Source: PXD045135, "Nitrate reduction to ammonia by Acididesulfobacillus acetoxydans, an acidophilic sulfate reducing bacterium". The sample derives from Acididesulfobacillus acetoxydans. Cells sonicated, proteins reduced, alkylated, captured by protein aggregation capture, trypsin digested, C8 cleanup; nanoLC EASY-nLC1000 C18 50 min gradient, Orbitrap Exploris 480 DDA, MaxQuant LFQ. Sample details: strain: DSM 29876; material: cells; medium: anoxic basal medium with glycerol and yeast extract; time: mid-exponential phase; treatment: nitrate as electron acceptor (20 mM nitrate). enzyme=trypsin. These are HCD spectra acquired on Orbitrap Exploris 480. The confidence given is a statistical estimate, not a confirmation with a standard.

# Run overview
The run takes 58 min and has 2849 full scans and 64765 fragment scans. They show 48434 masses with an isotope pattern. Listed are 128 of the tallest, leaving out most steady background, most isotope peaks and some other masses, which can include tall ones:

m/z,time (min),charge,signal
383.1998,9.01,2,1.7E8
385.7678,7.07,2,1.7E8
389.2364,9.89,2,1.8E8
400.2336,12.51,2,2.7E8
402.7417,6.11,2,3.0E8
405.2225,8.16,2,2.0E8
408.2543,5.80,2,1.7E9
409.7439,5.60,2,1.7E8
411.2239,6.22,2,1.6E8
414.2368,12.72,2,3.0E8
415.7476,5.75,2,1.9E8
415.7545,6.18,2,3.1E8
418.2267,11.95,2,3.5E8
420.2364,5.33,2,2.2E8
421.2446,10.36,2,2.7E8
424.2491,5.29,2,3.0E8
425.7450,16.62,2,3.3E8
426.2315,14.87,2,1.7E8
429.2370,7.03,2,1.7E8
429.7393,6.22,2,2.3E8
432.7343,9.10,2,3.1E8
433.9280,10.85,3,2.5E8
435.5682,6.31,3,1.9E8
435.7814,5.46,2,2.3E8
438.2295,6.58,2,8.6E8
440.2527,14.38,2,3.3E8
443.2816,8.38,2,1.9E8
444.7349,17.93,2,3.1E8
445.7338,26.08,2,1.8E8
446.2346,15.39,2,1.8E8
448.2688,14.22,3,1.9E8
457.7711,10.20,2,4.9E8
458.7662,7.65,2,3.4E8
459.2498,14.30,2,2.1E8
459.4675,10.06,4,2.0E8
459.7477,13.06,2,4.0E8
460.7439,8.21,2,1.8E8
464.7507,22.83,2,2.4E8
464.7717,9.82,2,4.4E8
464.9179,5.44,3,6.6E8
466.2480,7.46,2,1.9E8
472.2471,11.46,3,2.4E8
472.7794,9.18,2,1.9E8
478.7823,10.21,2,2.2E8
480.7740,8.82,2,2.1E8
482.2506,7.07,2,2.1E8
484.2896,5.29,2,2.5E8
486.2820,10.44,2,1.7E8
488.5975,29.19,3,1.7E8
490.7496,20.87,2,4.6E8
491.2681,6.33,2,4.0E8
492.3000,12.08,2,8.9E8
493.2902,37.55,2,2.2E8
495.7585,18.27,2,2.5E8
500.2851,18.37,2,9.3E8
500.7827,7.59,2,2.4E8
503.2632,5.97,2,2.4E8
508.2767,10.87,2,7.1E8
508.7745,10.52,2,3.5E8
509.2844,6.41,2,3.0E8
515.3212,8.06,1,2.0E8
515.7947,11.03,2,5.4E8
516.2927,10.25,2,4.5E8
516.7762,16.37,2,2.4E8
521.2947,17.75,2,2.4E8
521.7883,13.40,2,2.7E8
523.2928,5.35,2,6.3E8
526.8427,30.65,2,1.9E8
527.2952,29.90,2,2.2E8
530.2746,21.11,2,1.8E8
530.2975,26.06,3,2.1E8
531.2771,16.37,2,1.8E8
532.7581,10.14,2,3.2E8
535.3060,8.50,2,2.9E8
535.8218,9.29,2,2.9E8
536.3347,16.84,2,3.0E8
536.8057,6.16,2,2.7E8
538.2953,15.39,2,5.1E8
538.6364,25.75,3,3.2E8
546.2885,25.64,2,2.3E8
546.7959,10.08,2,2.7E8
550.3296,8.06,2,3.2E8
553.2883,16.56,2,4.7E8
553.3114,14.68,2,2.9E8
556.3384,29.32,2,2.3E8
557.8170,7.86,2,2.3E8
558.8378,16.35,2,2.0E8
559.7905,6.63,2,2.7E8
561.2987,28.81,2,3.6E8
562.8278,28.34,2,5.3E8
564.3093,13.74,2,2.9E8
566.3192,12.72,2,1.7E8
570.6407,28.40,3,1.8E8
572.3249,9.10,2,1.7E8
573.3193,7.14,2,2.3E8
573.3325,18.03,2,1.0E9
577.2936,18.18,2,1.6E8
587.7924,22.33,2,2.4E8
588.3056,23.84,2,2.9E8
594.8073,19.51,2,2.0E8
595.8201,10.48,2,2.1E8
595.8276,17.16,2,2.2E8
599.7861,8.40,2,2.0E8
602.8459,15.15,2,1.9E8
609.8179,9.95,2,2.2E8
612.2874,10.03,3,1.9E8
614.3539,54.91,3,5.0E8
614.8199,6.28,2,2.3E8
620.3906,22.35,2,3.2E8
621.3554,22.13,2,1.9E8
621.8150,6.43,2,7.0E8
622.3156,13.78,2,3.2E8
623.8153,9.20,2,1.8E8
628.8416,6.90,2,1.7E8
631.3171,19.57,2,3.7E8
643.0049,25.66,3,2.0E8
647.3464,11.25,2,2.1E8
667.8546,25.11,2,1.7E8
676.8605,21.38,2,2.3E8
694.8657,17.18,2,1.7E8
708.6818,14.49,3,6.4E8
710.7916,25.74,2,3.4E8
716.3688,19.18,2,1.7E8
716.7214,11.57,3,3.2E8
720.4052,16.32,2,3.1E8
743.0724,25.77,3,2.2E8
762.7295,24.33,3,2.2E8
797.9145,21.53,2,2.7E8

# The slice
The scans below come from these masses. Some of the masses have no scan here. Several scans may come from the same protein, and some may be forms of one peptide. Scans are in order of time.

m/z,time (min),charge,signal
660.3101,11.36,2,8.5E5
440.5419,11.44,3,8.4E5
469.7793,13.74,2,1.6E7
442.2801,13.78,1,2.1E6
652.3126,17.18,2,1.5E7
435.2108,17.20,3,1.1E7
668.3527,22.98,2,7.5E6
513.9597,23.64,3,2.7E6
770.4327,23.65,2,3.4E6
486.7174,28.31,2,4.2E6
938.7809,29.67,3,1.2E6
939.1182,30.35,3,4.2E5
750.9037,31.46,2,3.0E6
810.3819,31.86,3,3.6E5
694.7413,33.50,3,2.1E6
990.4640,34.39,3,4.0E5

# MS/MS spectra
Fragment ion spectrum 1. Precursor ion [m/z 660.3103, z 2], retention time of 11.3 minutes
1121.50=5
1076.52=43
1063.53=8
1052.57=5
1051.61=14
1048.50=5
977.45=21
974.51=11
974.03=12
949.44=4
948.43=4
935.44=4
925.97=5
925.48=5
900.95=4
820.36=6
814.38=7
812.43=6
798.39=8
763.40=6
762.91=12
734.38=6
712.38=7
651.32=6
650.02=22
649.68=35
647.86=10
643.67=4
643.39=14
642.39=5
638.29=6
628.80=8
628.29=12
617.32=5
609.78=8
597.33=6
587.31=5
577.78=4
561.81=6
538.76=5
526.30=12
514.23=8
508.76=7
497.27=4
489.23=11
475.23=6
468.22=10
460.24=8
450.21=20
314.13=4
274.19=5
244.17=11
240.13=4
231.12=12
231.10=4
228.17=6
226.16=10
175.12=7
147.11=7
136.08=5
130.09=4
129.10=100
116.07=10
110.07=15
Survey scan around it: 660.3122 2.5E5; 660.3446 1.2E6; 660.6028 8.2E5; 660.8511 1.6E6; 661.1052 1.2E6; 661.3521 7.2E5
Peak assignments: y1 +R 175.12; y2 +V 274.19; y6 798.39; y7 +H 935.44; y7^2+ 468.22; y9 +DA 1121.50; y10^2+ +P 609.78; b3 +TPD 314.13; y6-CH4SO 734.38; y10-CH4SO^2+ 577.78; Imm-H 110.07
Shortlist:
1. TPDAHFM[+15.9949]TEVR: 90%
Protein: nitrate reductase (quinone) (DEACI_1355, A0A8S0WF62)

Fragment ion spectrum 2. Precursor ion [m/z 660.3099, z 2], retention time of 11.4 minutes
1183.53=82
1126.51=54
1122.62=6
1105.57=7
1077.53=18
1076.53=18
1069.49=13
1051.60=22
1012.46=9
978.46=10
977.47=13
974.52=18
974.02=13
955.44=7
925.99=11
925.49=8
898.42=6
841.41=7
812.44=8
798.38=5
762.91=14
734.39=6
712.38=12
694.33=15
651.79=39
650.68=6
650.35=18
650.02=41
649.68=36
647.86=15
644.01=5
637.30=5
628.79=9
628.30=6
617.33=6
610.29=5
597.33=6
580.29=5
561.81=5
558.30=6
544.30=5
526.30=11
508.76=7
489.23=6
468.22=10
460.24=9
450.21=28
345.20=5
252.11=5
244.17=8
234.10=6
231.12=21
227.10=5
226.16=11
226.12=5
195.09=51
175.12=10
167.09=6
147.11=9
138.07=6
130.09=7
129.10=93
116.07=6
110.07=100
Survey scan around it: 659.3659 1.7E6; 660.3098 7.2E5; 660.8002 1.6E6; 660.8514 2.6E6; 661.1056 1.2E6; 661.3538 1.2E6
The same precursor as scan 1 and at about the same time. The peaks in common include scan 1's y1, y6 and y7^2+.
Peak assignments: y1 +R 175.12; y6 798.38; y7^2+ +H 468.22; p-CH4SO^2+ 628.30; p-NH3^2+ 651.79; Imm-H 110.07
Shortlist:
1. TPDAHFM[+15.9949]TEVR: 90%
Protein: nitrate reductase (quinone) (DEACI_1355, A0A8S0WF62)

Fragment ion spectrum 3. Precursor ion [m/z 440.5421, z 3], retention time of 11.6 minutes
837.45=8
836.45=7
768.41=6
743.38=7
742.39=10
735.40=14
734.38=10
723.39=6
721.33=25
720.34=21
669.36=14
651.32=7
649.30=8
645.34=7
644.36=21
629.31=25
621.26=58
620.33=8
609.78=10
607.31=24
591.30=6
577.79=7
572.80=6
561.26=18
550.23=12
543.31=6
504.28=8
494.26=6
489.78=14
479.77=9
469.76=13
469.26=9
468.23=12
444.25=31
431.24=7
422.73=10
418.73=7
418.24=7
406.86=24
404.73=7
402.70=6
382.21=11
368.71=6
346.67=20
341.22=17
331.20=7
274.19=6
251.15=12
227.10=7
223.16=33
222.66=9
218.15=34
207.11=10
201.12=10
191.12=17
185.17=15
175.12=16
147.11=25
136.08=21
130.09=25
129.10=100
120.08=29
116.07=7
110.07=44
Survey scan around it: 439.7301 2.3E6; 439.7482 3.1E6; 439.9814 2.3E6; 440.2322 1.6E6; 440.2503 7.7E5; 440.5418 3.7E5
Same neutral mass as scan 1, at another charge and at about the same time. The peaks in common include that scan's y1, y2, y7^2+ and y10^2+.
Peak assignments: y1 +R 175.12; y2 +V 274.19; y4 +TE 504.28; y5 +M[+15.9949] 651.32; y7^2+ +HF 468.23; y9^2+ +DA 561.26; y10^2+ +P 609.78; y6-CH4SO 734.38; Imm-H 110.07; Imm-F 120.08
Shortlist:
1. TPDAHFM[+15.9949]TEVR: 99%
Protein: nitrate reductase (quinone) (DEACI_1355, A0A8S0WF62)
Probable second peptide in the scan: AYRDDVVTTKYPEAK (4+, m/z 439.73): y1 147.11; y2 218.15; y4 444.25; y5 607.31; b5 621.26; b6 720.34; y6 735.40; y7 836.45

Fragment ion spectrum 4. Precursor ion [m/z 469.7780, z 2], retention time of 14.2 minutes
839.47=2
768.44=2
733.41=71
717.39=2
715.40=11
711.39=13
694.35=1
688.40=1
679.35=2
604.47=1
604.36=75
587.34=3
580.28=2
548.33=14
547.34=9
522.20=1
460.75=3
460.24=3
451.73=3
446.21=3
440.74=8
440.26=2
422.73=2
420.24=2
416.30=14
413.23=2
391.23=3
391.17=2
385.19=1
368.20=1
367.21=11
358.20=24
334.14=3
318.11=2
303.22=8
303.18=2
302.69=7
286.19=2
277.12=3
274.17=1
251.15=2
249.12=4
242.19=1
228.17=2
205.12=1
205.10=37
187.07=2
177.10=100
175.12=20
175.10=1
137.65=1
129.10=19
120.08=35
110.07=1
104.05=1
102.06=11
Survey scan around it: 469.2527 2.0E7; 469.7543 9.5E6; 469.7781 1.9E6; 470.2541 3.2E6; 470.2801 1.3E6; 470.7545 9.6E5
Peak assignments: y1 +R 175.12; y4 +PYI 548.33; y5 +Y 711.39; y6 +K 839.47; y6^2+ 420.24; b2 +VK 228.17; b3 +Y 391.23
Shortlist:
1. VKYPYIR: 90%
Protein: nitrate reductase (quinone) (DEACI_1355, A0A8S0WF62)
Probable second peptide in the scan: GFEGMIKR (2+, m/z 469.25): b2 205.10; b3 334.14; y3 416.30; b5 522.20; y4 547.34; y5 604.36; y6 733.41

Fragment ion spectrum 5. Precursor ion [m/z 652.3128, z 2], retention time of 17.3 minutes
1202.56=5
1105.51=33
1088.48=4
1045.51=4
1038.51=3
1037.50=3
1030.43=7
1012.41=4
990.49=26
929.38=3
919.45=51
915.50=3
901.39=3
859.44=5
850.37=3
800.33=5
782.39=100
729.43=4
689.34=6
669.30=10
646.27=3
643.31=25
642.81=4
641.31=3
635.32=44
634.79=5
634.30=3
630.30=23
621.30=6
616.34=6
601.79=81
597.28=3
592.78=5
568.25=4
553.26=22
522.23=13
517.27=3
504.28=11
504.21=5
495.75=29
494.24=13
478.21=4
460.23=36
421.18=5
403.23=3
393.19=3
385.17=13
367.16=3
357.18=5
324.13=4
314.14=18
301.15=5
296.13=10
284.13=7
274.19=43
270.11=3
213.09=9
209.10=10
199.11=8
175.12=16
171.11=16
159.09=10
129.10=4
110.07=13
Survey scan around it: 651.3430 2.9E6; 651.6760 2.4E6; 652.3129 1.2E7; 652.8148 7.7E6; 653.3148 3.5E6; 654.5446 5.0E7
Relative to scan 3, the neutral mass is about 15.99 Da lighter. Shared peaks include scan 3's y1, y2 and y4. Shifted by that mass, divided by the ion's charge: that scan's y5 to 635.32, y7^2+ to 460.23, y9^2+ to 553.26, y10^2+ to 601.79.
Peak assignments: y1 +R 175.12; y2 +V 274.19; y3 +E 403.23; y4 +T 504.28; y5 +M 635.32; y6 +F 782.39; y7 +H 919.45; y7^2+ 460.23; y8 +A 990.49; y8^2+ 495.75; y9 +D 1105.51; y9^2+ 553.26; y10 +P 1202.56; y10^2+ 601.79; b2 +TP 199.11; b3 +D 314.14; b4 +A 385.17; b5 +H 522.23; b6 +F 669.30; b8 +MT 901.39; b9 +E 1030.43; y9-NH3 1088.48; y10-H2O^2+ 592.78; b3-H2O 296.13; b4-H2O 367.16; a2 171.11; a4 357.18; a5 494.24; a6 641.31; p-H2O^2+ 643.31; int. AH 209.10; int. PD 213.09; int. PDA 284.13; int. DAH 324.13; int. PDAH 421.18; int. PDAHF 568.25; Imm-H 110.07
Shortlist:
1. TPDAHFMTEVR: 99%
Protein: nitrate reductase (quinone) (DEACI_1355, A0A8S0WF62)
Probable second peptide in the scan: TGNAKPQGDPAWIVANGQK (3+, m/z 651.34): y5 517.27; y6 616.34; y7 729.43; y8 915.50

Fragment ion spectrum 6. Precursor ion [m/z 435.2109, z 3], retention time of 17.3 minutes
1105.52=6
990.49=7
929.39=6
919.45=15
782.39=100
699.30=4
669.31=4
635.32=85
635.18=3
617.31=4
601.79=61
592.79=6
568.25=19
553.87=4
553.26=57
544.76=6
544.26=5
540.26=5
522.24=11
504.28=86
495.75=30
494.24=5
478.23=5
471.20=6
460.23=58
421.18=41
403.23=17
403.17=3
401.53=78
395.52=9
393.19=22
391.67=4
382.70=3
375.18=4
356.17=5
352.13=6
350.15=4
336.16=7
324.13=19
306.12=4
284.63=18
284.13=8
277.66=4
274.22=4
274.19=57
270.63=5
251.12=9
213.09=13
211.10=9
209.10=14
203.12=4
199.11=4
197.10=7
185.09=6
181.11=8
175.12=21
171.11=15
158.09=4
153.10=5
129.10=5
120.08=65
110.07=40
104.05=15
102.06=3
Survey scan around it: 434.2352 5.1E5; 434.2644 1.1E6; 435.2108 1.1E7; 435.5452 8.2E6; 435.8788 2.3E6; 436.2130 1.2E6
Same neutral mass as scan 5, at another charge and at about the same time. The peaks in common include scan 5's y6, y7, y7^2+, y8, y8^2+, y9, y9^2+ and y10^2+.
Peak assignments: y1 +R 175.12; y2 +V 274.19; y3 +E 403.23; y4 +T 504.28; y5 +M 635.32; y6 +F 782.39; y7 +H 919.45; y7^2+ 460.23; y8 +A 990.49; y8^2+ 495.75; y9 +D 1105.52; y9^2+ 553.26; y10^2+ +P 601.79; y10^3+ 401.53; b2 +TP 199.11; b5 +DAH 522.24; b6 +F 669.31; y1-NH3 158.09; y5-H2O 617.31; y6-H2O^2+ 382.70; y9-H2O^2+ 544.26; y9-NH3^2+ 544.76; y10-H2O^2+ 592.79; b7-H2O^2+ 391.67; a2 171.11; int. AH-CO 181.11; int. PD-CO 185.09; int. AH 209.10; int. PD 213.09; int. PDA 284.13; int. DAH 324.13; int. AHF 356.17; int. PDAH 421.18; int. DAHF 471.20; int. PDAHF 568.25; int. PDAHFM 699.30; Imm-E 102.06; Imm-M 104.05; Imm-H 110.07; Imm-F 120.08
Shortlist:
1. TPDAHFMTEVR: 99%
Protein: nitrate reductase (quinone) (DEACI_1355, A0A8S0WF62)

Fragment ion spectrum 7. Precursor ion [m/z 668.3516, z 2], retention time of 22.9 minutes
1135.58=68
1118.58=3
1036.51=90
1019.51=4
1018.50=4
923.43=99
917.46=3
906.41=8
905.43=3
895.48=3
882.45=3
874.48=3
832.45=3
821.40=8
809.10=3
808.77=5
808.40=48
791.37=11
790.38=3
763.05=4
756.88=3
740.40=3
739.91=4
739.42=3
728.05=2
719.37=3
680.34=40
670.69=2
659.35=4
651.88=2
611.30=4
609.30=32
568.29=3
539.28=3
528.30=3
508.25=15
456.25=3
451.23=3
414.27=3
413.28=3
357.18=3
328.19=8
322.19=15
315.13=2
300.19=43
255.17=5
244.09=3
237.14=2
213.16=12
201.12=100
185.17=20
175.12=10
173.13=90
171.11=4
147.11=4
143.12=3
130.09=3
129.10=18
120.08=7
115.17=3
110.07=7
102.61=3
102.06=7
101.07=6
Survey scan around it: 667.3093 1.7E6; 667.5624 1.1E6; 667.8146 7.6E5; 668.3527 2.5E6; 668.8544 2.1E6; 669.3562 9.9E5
Peak assignments: y1 +R 175.12; y2 +F 322.19; y3 +E 451.23; y4 +G 508.25; y5 +T 609.30; y6 +A 680.34; y7 +Q 808.40; y8 +D 923.43; y9 +L 1036.51; y10 +V 1135.58; y10^2+ 568.29; b2 +TV 201.12; b3 +V 300.19; b4 +L 413.28; b5 +D 528.30; y7-H2O 790.38; y7-NH3 791.37; y8-NH3 906.41; y9-H2O 1018.50; a2 173.13; p-H2O^2+ 659.35; int. VL-CO 185.17; int. VL 213.16; int. DQ 244.09; int. DQA 315.13; int. VLD 328.19; int. LDQ 357.18; int. VLDQ 456.25; Imm-Q 101.07; Imm-E 102.06; Imm-F 120.08; y9-H2O isotope 1019.51
Shortlist:
1. TVVLDQATGEFR: 99%
Protein: nitrate reductase (quinone) (DEACI_1355, A0A8S0WF62)

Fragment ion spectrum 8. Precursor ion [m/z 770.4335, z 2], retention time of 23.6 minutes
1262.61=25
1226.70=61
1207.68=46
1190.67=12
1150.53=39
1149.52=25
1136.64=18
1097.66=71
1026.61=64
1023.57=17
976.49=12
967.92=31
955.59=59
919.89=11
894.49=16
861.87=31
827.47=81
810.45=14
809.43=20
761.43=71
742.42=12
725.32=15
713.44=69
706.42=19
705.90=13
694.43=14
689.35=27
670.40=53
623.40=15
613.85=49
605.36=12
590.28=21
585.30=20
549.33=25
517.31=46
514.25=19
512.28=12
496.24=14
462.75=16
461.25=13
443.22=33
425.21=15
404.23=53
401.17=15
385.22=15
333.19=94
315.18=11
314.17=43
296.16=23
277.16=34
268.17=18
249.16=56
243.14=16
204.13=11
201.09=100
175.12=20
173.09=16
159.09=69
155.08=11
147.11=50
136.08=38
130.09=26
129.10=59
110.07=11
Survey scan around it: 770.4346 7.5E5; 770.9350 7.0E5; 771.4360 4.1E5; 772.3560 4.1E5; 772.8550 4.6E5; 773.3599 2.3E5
Peak assignments: y1 +K 147.11; y2 +W 333.19; y3 +A 404.23; y4 +L 517.31; y6 +PV 713.44; y7 +N 827.47; y8 +K 955.59; y9 +A 1026.61; y10 +A 1097.66; y10^2+ 549.33; y11 +E 1226.70; y11^2+ 613.85; y12^2+ +I 670.40; y13^2+ +A 705.90; b2 +EA 201.09; b3 +I 314.17; b4 +E 443.22; b5 +A 514.25; b6 +A 585.30; b9^2+ +KNP 462.75; b10 +V 1023.57; b10^2+ 512.28; b11 +L 1136.64; b12 +A 1207.68; y1-H2O 129.10; y1-NH3 130.09; y2-H2O 315.18; y7-NH3 810.45; b3-H2O 296.16; b4-H2O 425.21; b5-H2O 496.24; b8-H2O 809.43; b12-NH3 1190.67; a2 173.09; p-H2O^2+ 761.43; int. IE 243.14; Imm-W 159.09
Shortlist:
1. EAIEAAKNPVLAWK: 99%
Protein: nitrate reductase (quinone) (DEACI_1355, A0A8S0WF62)

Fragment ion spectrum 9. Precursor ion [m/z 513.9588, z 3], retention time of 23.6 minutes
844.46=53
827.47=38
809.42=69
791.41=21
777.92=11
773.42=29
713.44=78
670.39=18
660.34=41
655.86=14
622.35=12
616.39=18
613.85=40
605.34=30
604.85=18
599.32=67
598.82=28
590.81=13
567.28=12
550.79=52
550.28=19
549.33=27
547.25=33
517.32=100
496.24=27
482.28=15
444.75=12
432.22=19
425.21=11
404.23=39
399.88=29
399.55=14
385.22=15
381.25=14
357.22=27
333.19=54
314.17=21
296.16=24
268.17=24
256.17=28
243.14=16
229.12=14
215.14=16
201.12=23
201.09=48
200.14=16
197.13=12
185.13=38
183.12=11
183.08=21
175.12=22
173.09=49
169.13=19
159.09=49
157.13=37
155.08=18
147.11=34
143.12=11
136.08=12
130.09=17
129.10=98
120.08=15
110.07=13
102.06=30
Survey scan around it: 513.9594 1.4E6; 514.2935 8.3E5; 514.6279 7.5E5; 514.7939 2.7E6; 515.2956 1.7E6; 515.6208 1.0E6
The same neutral mass as scan 8, in a different charge state and at about the same time. Shared peaks include scan 8's y1, y2, y3, y4, y6, y10^2+, y11^2+ and y12^2+.
Peak assignments: y1 +K 147.11; y2 +W 333.19; y3 +A 404.23; y4 +L 517.32; y5 +V 616.39; y6 +P 713.44; y6^2+ 357.22; y10^2+ 549.33; y11^2+ +E 613.85; y12^2+ +I 670.39; b2 +EA 201.09; b3 +I 314.17; y1-H2O 129.10; y1-NH3 130.09; y11-H2O^2+ 604.85; y11-NH3^2+ 605.34; b2-H2O 183.08; b3-H2O 296.16; b4-H2O 425.21; b5-H2O 496.24; b6-H2O 567.28; b8-H2O 809.42; a1 102.06; a2 173.09; int. AI-CO 157.13; int. PV-CO 169.13; int. AI 185.13; int. PV 197.13; int. AK 200.14; int. IE-CO 215.14; int. IE 243.14; int. PVLA 381.25; Imm-W 159.09
Shortlist:
1. EAIEAAKNPVLAWK: 99%
Protein: nitrate reductase (quinone) (DEACI_1355, A0A8S0WF62)

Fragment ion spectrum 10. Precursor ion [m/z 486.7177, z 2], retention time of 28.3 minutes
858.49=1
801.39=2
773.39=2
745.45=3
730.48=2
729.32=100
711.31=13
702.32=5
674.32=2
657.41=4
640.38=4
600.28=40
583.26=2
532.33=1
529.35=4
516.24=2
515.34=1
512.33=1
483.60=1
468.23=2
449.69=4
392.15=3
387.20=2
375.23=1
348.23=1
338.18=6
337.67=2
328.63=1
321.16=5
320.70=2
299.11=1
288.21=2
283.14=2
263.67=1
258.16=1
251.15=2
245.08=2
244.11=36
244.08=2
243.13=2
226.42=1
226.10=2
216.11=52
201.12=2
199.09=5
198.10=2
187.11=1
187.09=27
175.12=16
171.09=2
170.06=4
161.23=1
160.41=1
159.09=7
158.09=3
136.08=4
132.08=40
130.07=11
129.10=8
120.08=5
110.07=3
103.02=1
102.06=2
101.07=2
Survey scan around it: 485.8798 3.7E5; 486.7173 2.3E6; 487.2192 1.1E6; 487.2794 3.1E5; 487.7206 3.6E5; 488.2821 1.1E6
Peak assignments: y1 +R 175.12; y2 +Y 338.18; y4 +DF 600.28; y5 +E 729.32; b2 +GW 244.11; y1-NH3 158.09; y2-NH3 321.16; y3-NH3 468.23; y4-NH3 583.26; y5-H2O 711.31; y6-NH3^2+ 449.69; b2-H2O 226.10; a2 216.11; int. ED 245.08; int. EDF 392.15; Imm-E 102.06; Imm-F 120.08; Imm-Y 136.08; Imm-W 159.09
Shortlist:
1. GWEDFYR: 99%
Protein: nitrate reductase (quinone) (DEACI_1355, A0A8S0WF62)
Probable second peptide in the scan: TEREWVQQLLR (3+, m/z 486.60): y2 288.21; b3 387.20; b4 516.24; y4 529.35; y5 657.41; b5 702.32; b6 801.39

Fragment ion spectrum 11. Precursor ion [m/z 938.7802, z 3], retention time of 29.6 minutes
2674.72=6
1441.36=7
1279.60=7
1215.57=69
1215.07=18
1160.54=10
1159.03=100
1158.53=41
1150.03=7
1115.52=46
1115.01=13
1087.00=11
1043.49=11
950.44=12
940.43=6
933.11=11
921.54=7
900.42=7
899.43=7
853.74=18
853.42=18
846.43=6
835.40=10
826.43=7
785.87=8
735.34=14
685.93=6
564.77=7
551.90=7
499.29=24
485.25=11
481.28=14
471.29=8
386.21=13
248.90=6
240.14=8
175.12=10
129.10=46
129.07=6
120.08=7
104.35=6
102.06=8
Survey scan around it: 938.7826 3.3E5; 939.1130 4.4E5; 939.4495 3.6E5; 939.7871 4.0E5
Peak assignments: y1 +R 175.12; y3 +FY 485.25; y8^2+ 564.77; y18^2+ 1115.01; y19^2+ +S 1158.53; y20^2+ +L 1215.07; b2 +AG 129.07; b4 +EK 386.21; b5 +L 499.29; b5-H2O 481.28; a5 471.29; p-NH3^3+ 933.11; Imm-E 102.06; Imm-F 120.08; y19^2+ isotope 1159.03
Shortlist:
1. AGEKLSGSWTEVTPQDRGWEDFYR: 90%
Protein: nitrate reductase (quinone) (DEACI_1355, A0A8S0WF62)

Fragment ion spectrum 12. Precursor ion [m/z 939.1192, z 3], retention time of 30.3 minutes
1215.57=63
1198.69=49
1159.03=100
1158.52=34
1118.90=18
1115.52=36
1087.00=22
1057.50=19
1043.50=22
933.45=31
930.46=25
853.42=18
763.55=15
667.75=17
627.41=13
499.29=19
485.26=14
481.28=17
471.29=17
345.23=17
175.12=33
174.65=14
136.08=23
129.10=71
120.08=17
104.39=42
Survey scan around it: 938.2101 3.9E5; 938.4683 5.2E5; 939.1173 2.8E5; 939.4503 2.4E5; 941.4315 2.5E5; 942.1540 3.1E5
Against scan 11, the neutral mass is about 1.02 Da heavier. Shared peaks include scan 11's b5, y1 and y3. Moved by the same mass, divided by the ion's charge: that scan's y18^2+ to 1115.52, y19^2+ to 1159.03, y20^2+ to 1215.57.
Peak assignments: y1 +R 175.12; y3 +FY 485.26; y16^2+ 1043.50; y17^2+ +S 1087.00; y18^2+ +G 1115.52; y19^2+ +S 1159.03; y20^2+ +L 1215.57; b5 499.29; b5-H2O 481.28; p-NH3^3+ 933.45; Imm-F 120.08; Imm-Y 136.08
Shortlist:
1. AGEKLSGSWTEVTPQ[+0.9840]DRGWEDFYR: 75%
2. none of these: 25%
Protein: nitrate reductase (quinone) (DEACI_1355, A0A8S0WF62), if the peptide is right

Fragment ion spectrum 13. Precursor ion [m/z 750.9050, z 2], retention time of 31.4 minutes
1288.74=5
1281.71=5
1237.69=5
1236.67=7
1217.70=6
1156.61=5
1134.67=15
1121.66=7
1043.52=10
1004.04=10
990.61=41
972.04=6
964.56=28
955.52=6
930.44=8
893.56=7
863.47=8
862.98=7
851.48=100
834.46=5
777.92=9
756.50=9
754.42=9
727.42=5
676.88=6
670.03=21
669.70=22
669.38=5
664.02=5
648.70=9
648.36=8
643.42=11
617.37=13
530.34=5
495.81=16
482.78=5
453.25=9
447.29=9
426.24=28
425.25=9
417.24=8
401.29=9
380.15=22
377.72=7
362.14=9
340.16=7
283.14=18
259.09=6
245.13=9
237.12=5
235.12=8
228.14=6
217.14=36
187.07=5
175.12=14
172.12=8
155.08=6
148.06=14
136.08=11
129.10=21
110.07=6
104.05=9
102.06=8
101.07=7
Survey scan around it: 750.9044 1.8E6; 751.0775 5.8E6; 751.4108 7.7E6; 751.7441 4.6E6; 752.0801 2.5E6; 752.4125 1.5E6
Peak assignments: y1 +R 175.12; y4 +LLE 530.34; y5 +L 643.42; y6 +L 756.50; y7 +H 893.56; y7^2+ 447.29; y8 +P 990.61; y8^2+ 495.81; y9 +M 1121.66; y10 +D 1236.67; y11^2+ +T 669.38; b3 +YTD 380.15; b3-H2O 362.14; a2 237.12; Imm-E 102.06; Imm-M 104.05; Imm-H 110.07; Imm-Y 136.08
Shortlist:
1. YTDMPHLLLLER: 99%
Protein: nitrate reductase (quinone) (DEACI_1355, A0A8S0WF62)

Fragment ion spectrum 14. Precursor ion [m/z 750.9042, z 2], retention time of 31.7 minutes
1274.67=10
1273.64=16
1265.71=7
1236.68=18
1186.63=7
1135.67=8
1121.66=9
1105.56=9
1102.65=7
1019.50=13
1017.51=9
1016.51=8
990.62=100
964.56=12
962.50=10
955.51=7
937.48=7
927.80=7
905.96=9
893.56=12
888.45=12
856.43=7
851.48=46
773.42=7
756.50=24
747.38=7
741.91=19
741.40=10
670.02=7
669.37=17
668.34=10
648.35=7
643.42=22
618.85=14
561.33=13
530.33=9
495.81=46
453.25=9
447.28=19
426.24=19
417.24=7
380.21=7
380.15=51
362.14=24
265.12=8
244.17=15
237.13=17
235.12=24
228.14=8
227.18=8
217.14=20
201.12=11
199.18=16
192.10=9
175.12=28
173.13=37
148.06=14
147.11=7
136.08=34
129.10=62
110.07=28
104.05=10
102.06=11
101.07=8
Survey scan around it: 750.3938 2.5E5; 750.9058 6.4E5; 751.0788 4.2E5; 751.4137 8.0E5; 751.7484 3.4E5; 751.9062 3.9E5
The same precursor as scan 13 and at about the same time. The peaks in common include scan 13's y6, y7, y7^2+, y8, y8^2+, y9, y10 and y11^2+.
Peak assignments: y1 +R 175.12; y4 +LLE 530.33; y5 +L 643.42; y6 +L 756.50; y7 +H 893.56; y7^2+ 447.28; y8 +P 990.62; y8^2+ 495.81; y9 +M 1121.66; y9^2+ 561.33; y10 +D 1236.68; y10^2+ 618.85; y11^2+ +T 669.37; b2 +YT 265.12; b3 +D 380.15; b3-H2O 362.14; a2 237.13; int. LL-CO 199.18; int. LL 227.18; int. PH 235.12; Imm-E 102.06; Imm-M 104.05; Imm-H 110.07; Imm-Y 136.08
Shortlist:
1. YTDMPHLLLLER: 99%
Protein: nitrate reductase (quinone) (DEACI_1355, A0A8S0WF62)

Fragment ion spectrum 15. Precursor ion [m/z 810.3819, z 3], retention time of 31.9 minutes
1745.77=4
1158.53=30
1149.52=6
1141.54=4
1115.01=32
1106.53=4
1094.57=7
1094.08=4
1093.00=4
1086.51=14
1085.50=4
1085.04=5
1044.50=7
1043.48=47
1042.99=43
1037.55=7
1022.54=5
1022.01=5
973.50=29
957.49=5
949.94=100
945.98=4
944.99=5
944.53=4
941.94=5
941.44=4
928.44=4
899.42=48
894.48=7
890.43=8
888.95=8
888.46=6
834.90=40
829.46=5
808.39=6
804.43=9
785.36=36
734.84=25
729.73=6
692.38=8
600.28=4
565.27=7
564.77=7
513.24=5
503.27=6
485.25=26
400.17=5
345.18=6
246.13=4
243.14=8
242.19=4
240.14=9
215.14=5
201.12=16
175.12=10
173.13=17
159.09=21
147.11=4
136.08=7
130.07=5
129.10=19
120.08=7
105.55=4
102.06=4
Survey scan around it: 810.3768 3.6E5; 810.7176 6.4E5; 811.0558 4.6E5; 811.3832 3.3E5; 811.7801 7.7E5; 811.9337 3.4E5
Relative to scan 11, the neutral mass is about 385.19 Da lighter. The peaks in common include that scan's y1, y3, y8^2+, y18^2+ and y19^2+.
Peak assignments: y1 +R 175.12; y3 +FY 485.25; y4 +D 600.28; y8^2+ 564.77; y11^2+ +PQD 734.84; y12^2+ +T 785.36; y13^2+ +V 834.90; y14^2+ +E 899.42; y15^2+ +T 949.94; y16^2+ +W 1042.99; y17^2+ +S 1086.51; y18^2+ +G 1115.01; y19^2+ +S 1158.53; b2 +LS 201.12; b4 +GS 345.18; y19-H2O^2+ 1149.52; b3-H2O 240.14; a2 173.13; Imm-E 102.06; Imm-F 120.08; Imm-Y 136.08; Imm-W 159.09; y8^2+ isotope 565.27
Shortlist:
1. LSGSWTEVTPQDRGWEDFYR: 99%
Protein: nitrate reductase (quinone) (DEACI_1355, A0A8S0WF62)

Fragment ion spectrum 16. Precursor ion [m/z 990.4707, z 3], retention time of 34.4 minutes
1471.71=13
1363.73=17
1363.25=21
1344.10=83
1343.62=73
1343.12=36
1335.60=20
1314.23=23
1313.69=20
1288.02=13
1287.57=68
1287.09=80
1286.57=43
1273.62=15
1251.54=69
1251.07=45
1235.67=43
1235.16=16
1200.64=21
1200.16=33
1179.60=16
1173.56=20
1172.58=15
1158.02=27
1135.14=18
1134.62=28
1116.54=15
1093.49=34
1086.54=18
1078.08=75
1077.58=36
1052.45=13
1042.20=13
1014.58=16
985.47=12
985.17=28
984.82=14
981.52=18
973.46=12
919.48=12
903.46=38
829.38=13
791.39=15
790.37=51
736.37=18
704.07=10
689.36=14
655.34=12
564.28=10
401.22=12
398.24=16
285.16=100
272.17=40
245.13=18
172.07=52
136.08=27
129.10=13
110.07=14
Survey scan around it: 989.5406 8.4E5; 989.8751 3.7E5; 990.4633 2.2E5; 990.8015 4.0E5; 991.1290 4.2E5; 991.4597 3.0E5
Peak assignments: y2 +PR 272.17; y3 +E 401.22; y4 +Y 564.28; y6 +PE 790.37; y7 +L 903.46; y10 +GPD 1172.58; y11 +T 1273.62; y13 +PT 1471.71; y13^2+ 736.37; y19^2+ 1093.49; y20^2+ +E 1158.02; y21^2+ +W 1251.07; y22^2+ +A 1286.57; y23^2+ +I 1343.12; b2 +NG 172.07; b3 +I 285.16; b4 +I 398.24; b12 1335.60; Imm-Y 136.08; y23^2+ isotope 1343.62
Shortlist:
1. NGIIAWENQATDYPTTGPDLPEYEPR + a sodium ion in place of a proton (+21.982 Da) (site open): 90%
Protein: nitrate reductase (quinone) (DEACI_1355, A0A8S0WF62)

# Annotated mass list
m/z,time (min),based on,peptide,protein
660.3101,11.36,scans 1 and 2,TPDAHFM[+15.9949]TEVR,nitrate reductase (quinone) (A0A8S0WF62)
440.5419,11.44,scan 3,TPDAHFM[+15.9949]TEVR,nitrate reductase (quinone) (A0A8S0WF62)
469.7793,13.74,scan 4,VKYPYIR,nitrate reductase (quinone) (A0A8S0WF62)
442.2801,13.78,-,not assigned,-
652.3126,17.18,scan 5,TPDAHFMTEVR,nitrate reductase (quinone) (A0A8S0WF62)
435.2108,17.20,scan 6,TPDAHFMTEVR,nitrate reductase (quinone) (A0A8S0WF62)
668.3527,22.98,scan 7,TVVLDQATGEFR,nitrate reductase (quinone) (A0A8S0WF62)
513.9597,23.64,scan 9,EAIEAAKNPVLAWK,nitrate reductase (quinone) (A0A8S0WF62)
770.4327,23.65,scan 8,EAIEAAKNPVLAWK,nitrate reductase (quinone) (A0A8S0WF62)
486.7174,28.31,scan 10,GWEDFYR,nitrate reductase (quinone) (A0A8S0WF62)
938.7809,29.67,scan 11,AGEKLSGSWTEVTPQDRGWEDFYR,nitrate reductase (quinone) (A0A8S0WF62)
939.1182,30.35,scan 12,AGEKLSGSWTEVTPQ[+0.9840]DRGWEDFYR (uncertain),"nitrate reductase (quinone) (A0A8S0WF62), if the peptide is right"
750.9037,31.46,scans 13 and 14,YTDMPHLLLLER,nitrate reductase (quinone) (A0A8S0WF62)
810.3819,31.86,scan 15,LSGSWTEVTPQDRGWEDFYR,nitrate reductase (quinone) (A0A8S0WF62)
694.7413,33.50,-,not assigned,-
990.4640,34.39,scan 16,"NGIIAWENQATDYPTTGPDLPEYEPR and a sodium ion in place of a proton (+21.982 Da), position not fixed by the fragments",nitrate reductase (quinone) (A0A8S0WF62)

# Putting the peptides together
- Scans 1, 2, 3, 4, 5, 6, 7, 8, 9, 10, 11, 13, 14, 15 and 16: 9 peptides of nitrate reductase (quinone) (DEACI_1355, A0A8S0WF62). These scans cover residues 17-40, 69-94, 112-118, 127-140, 265-275, 337-348 and 375-386 of its 1228 residues. Scan 12 may belong here too.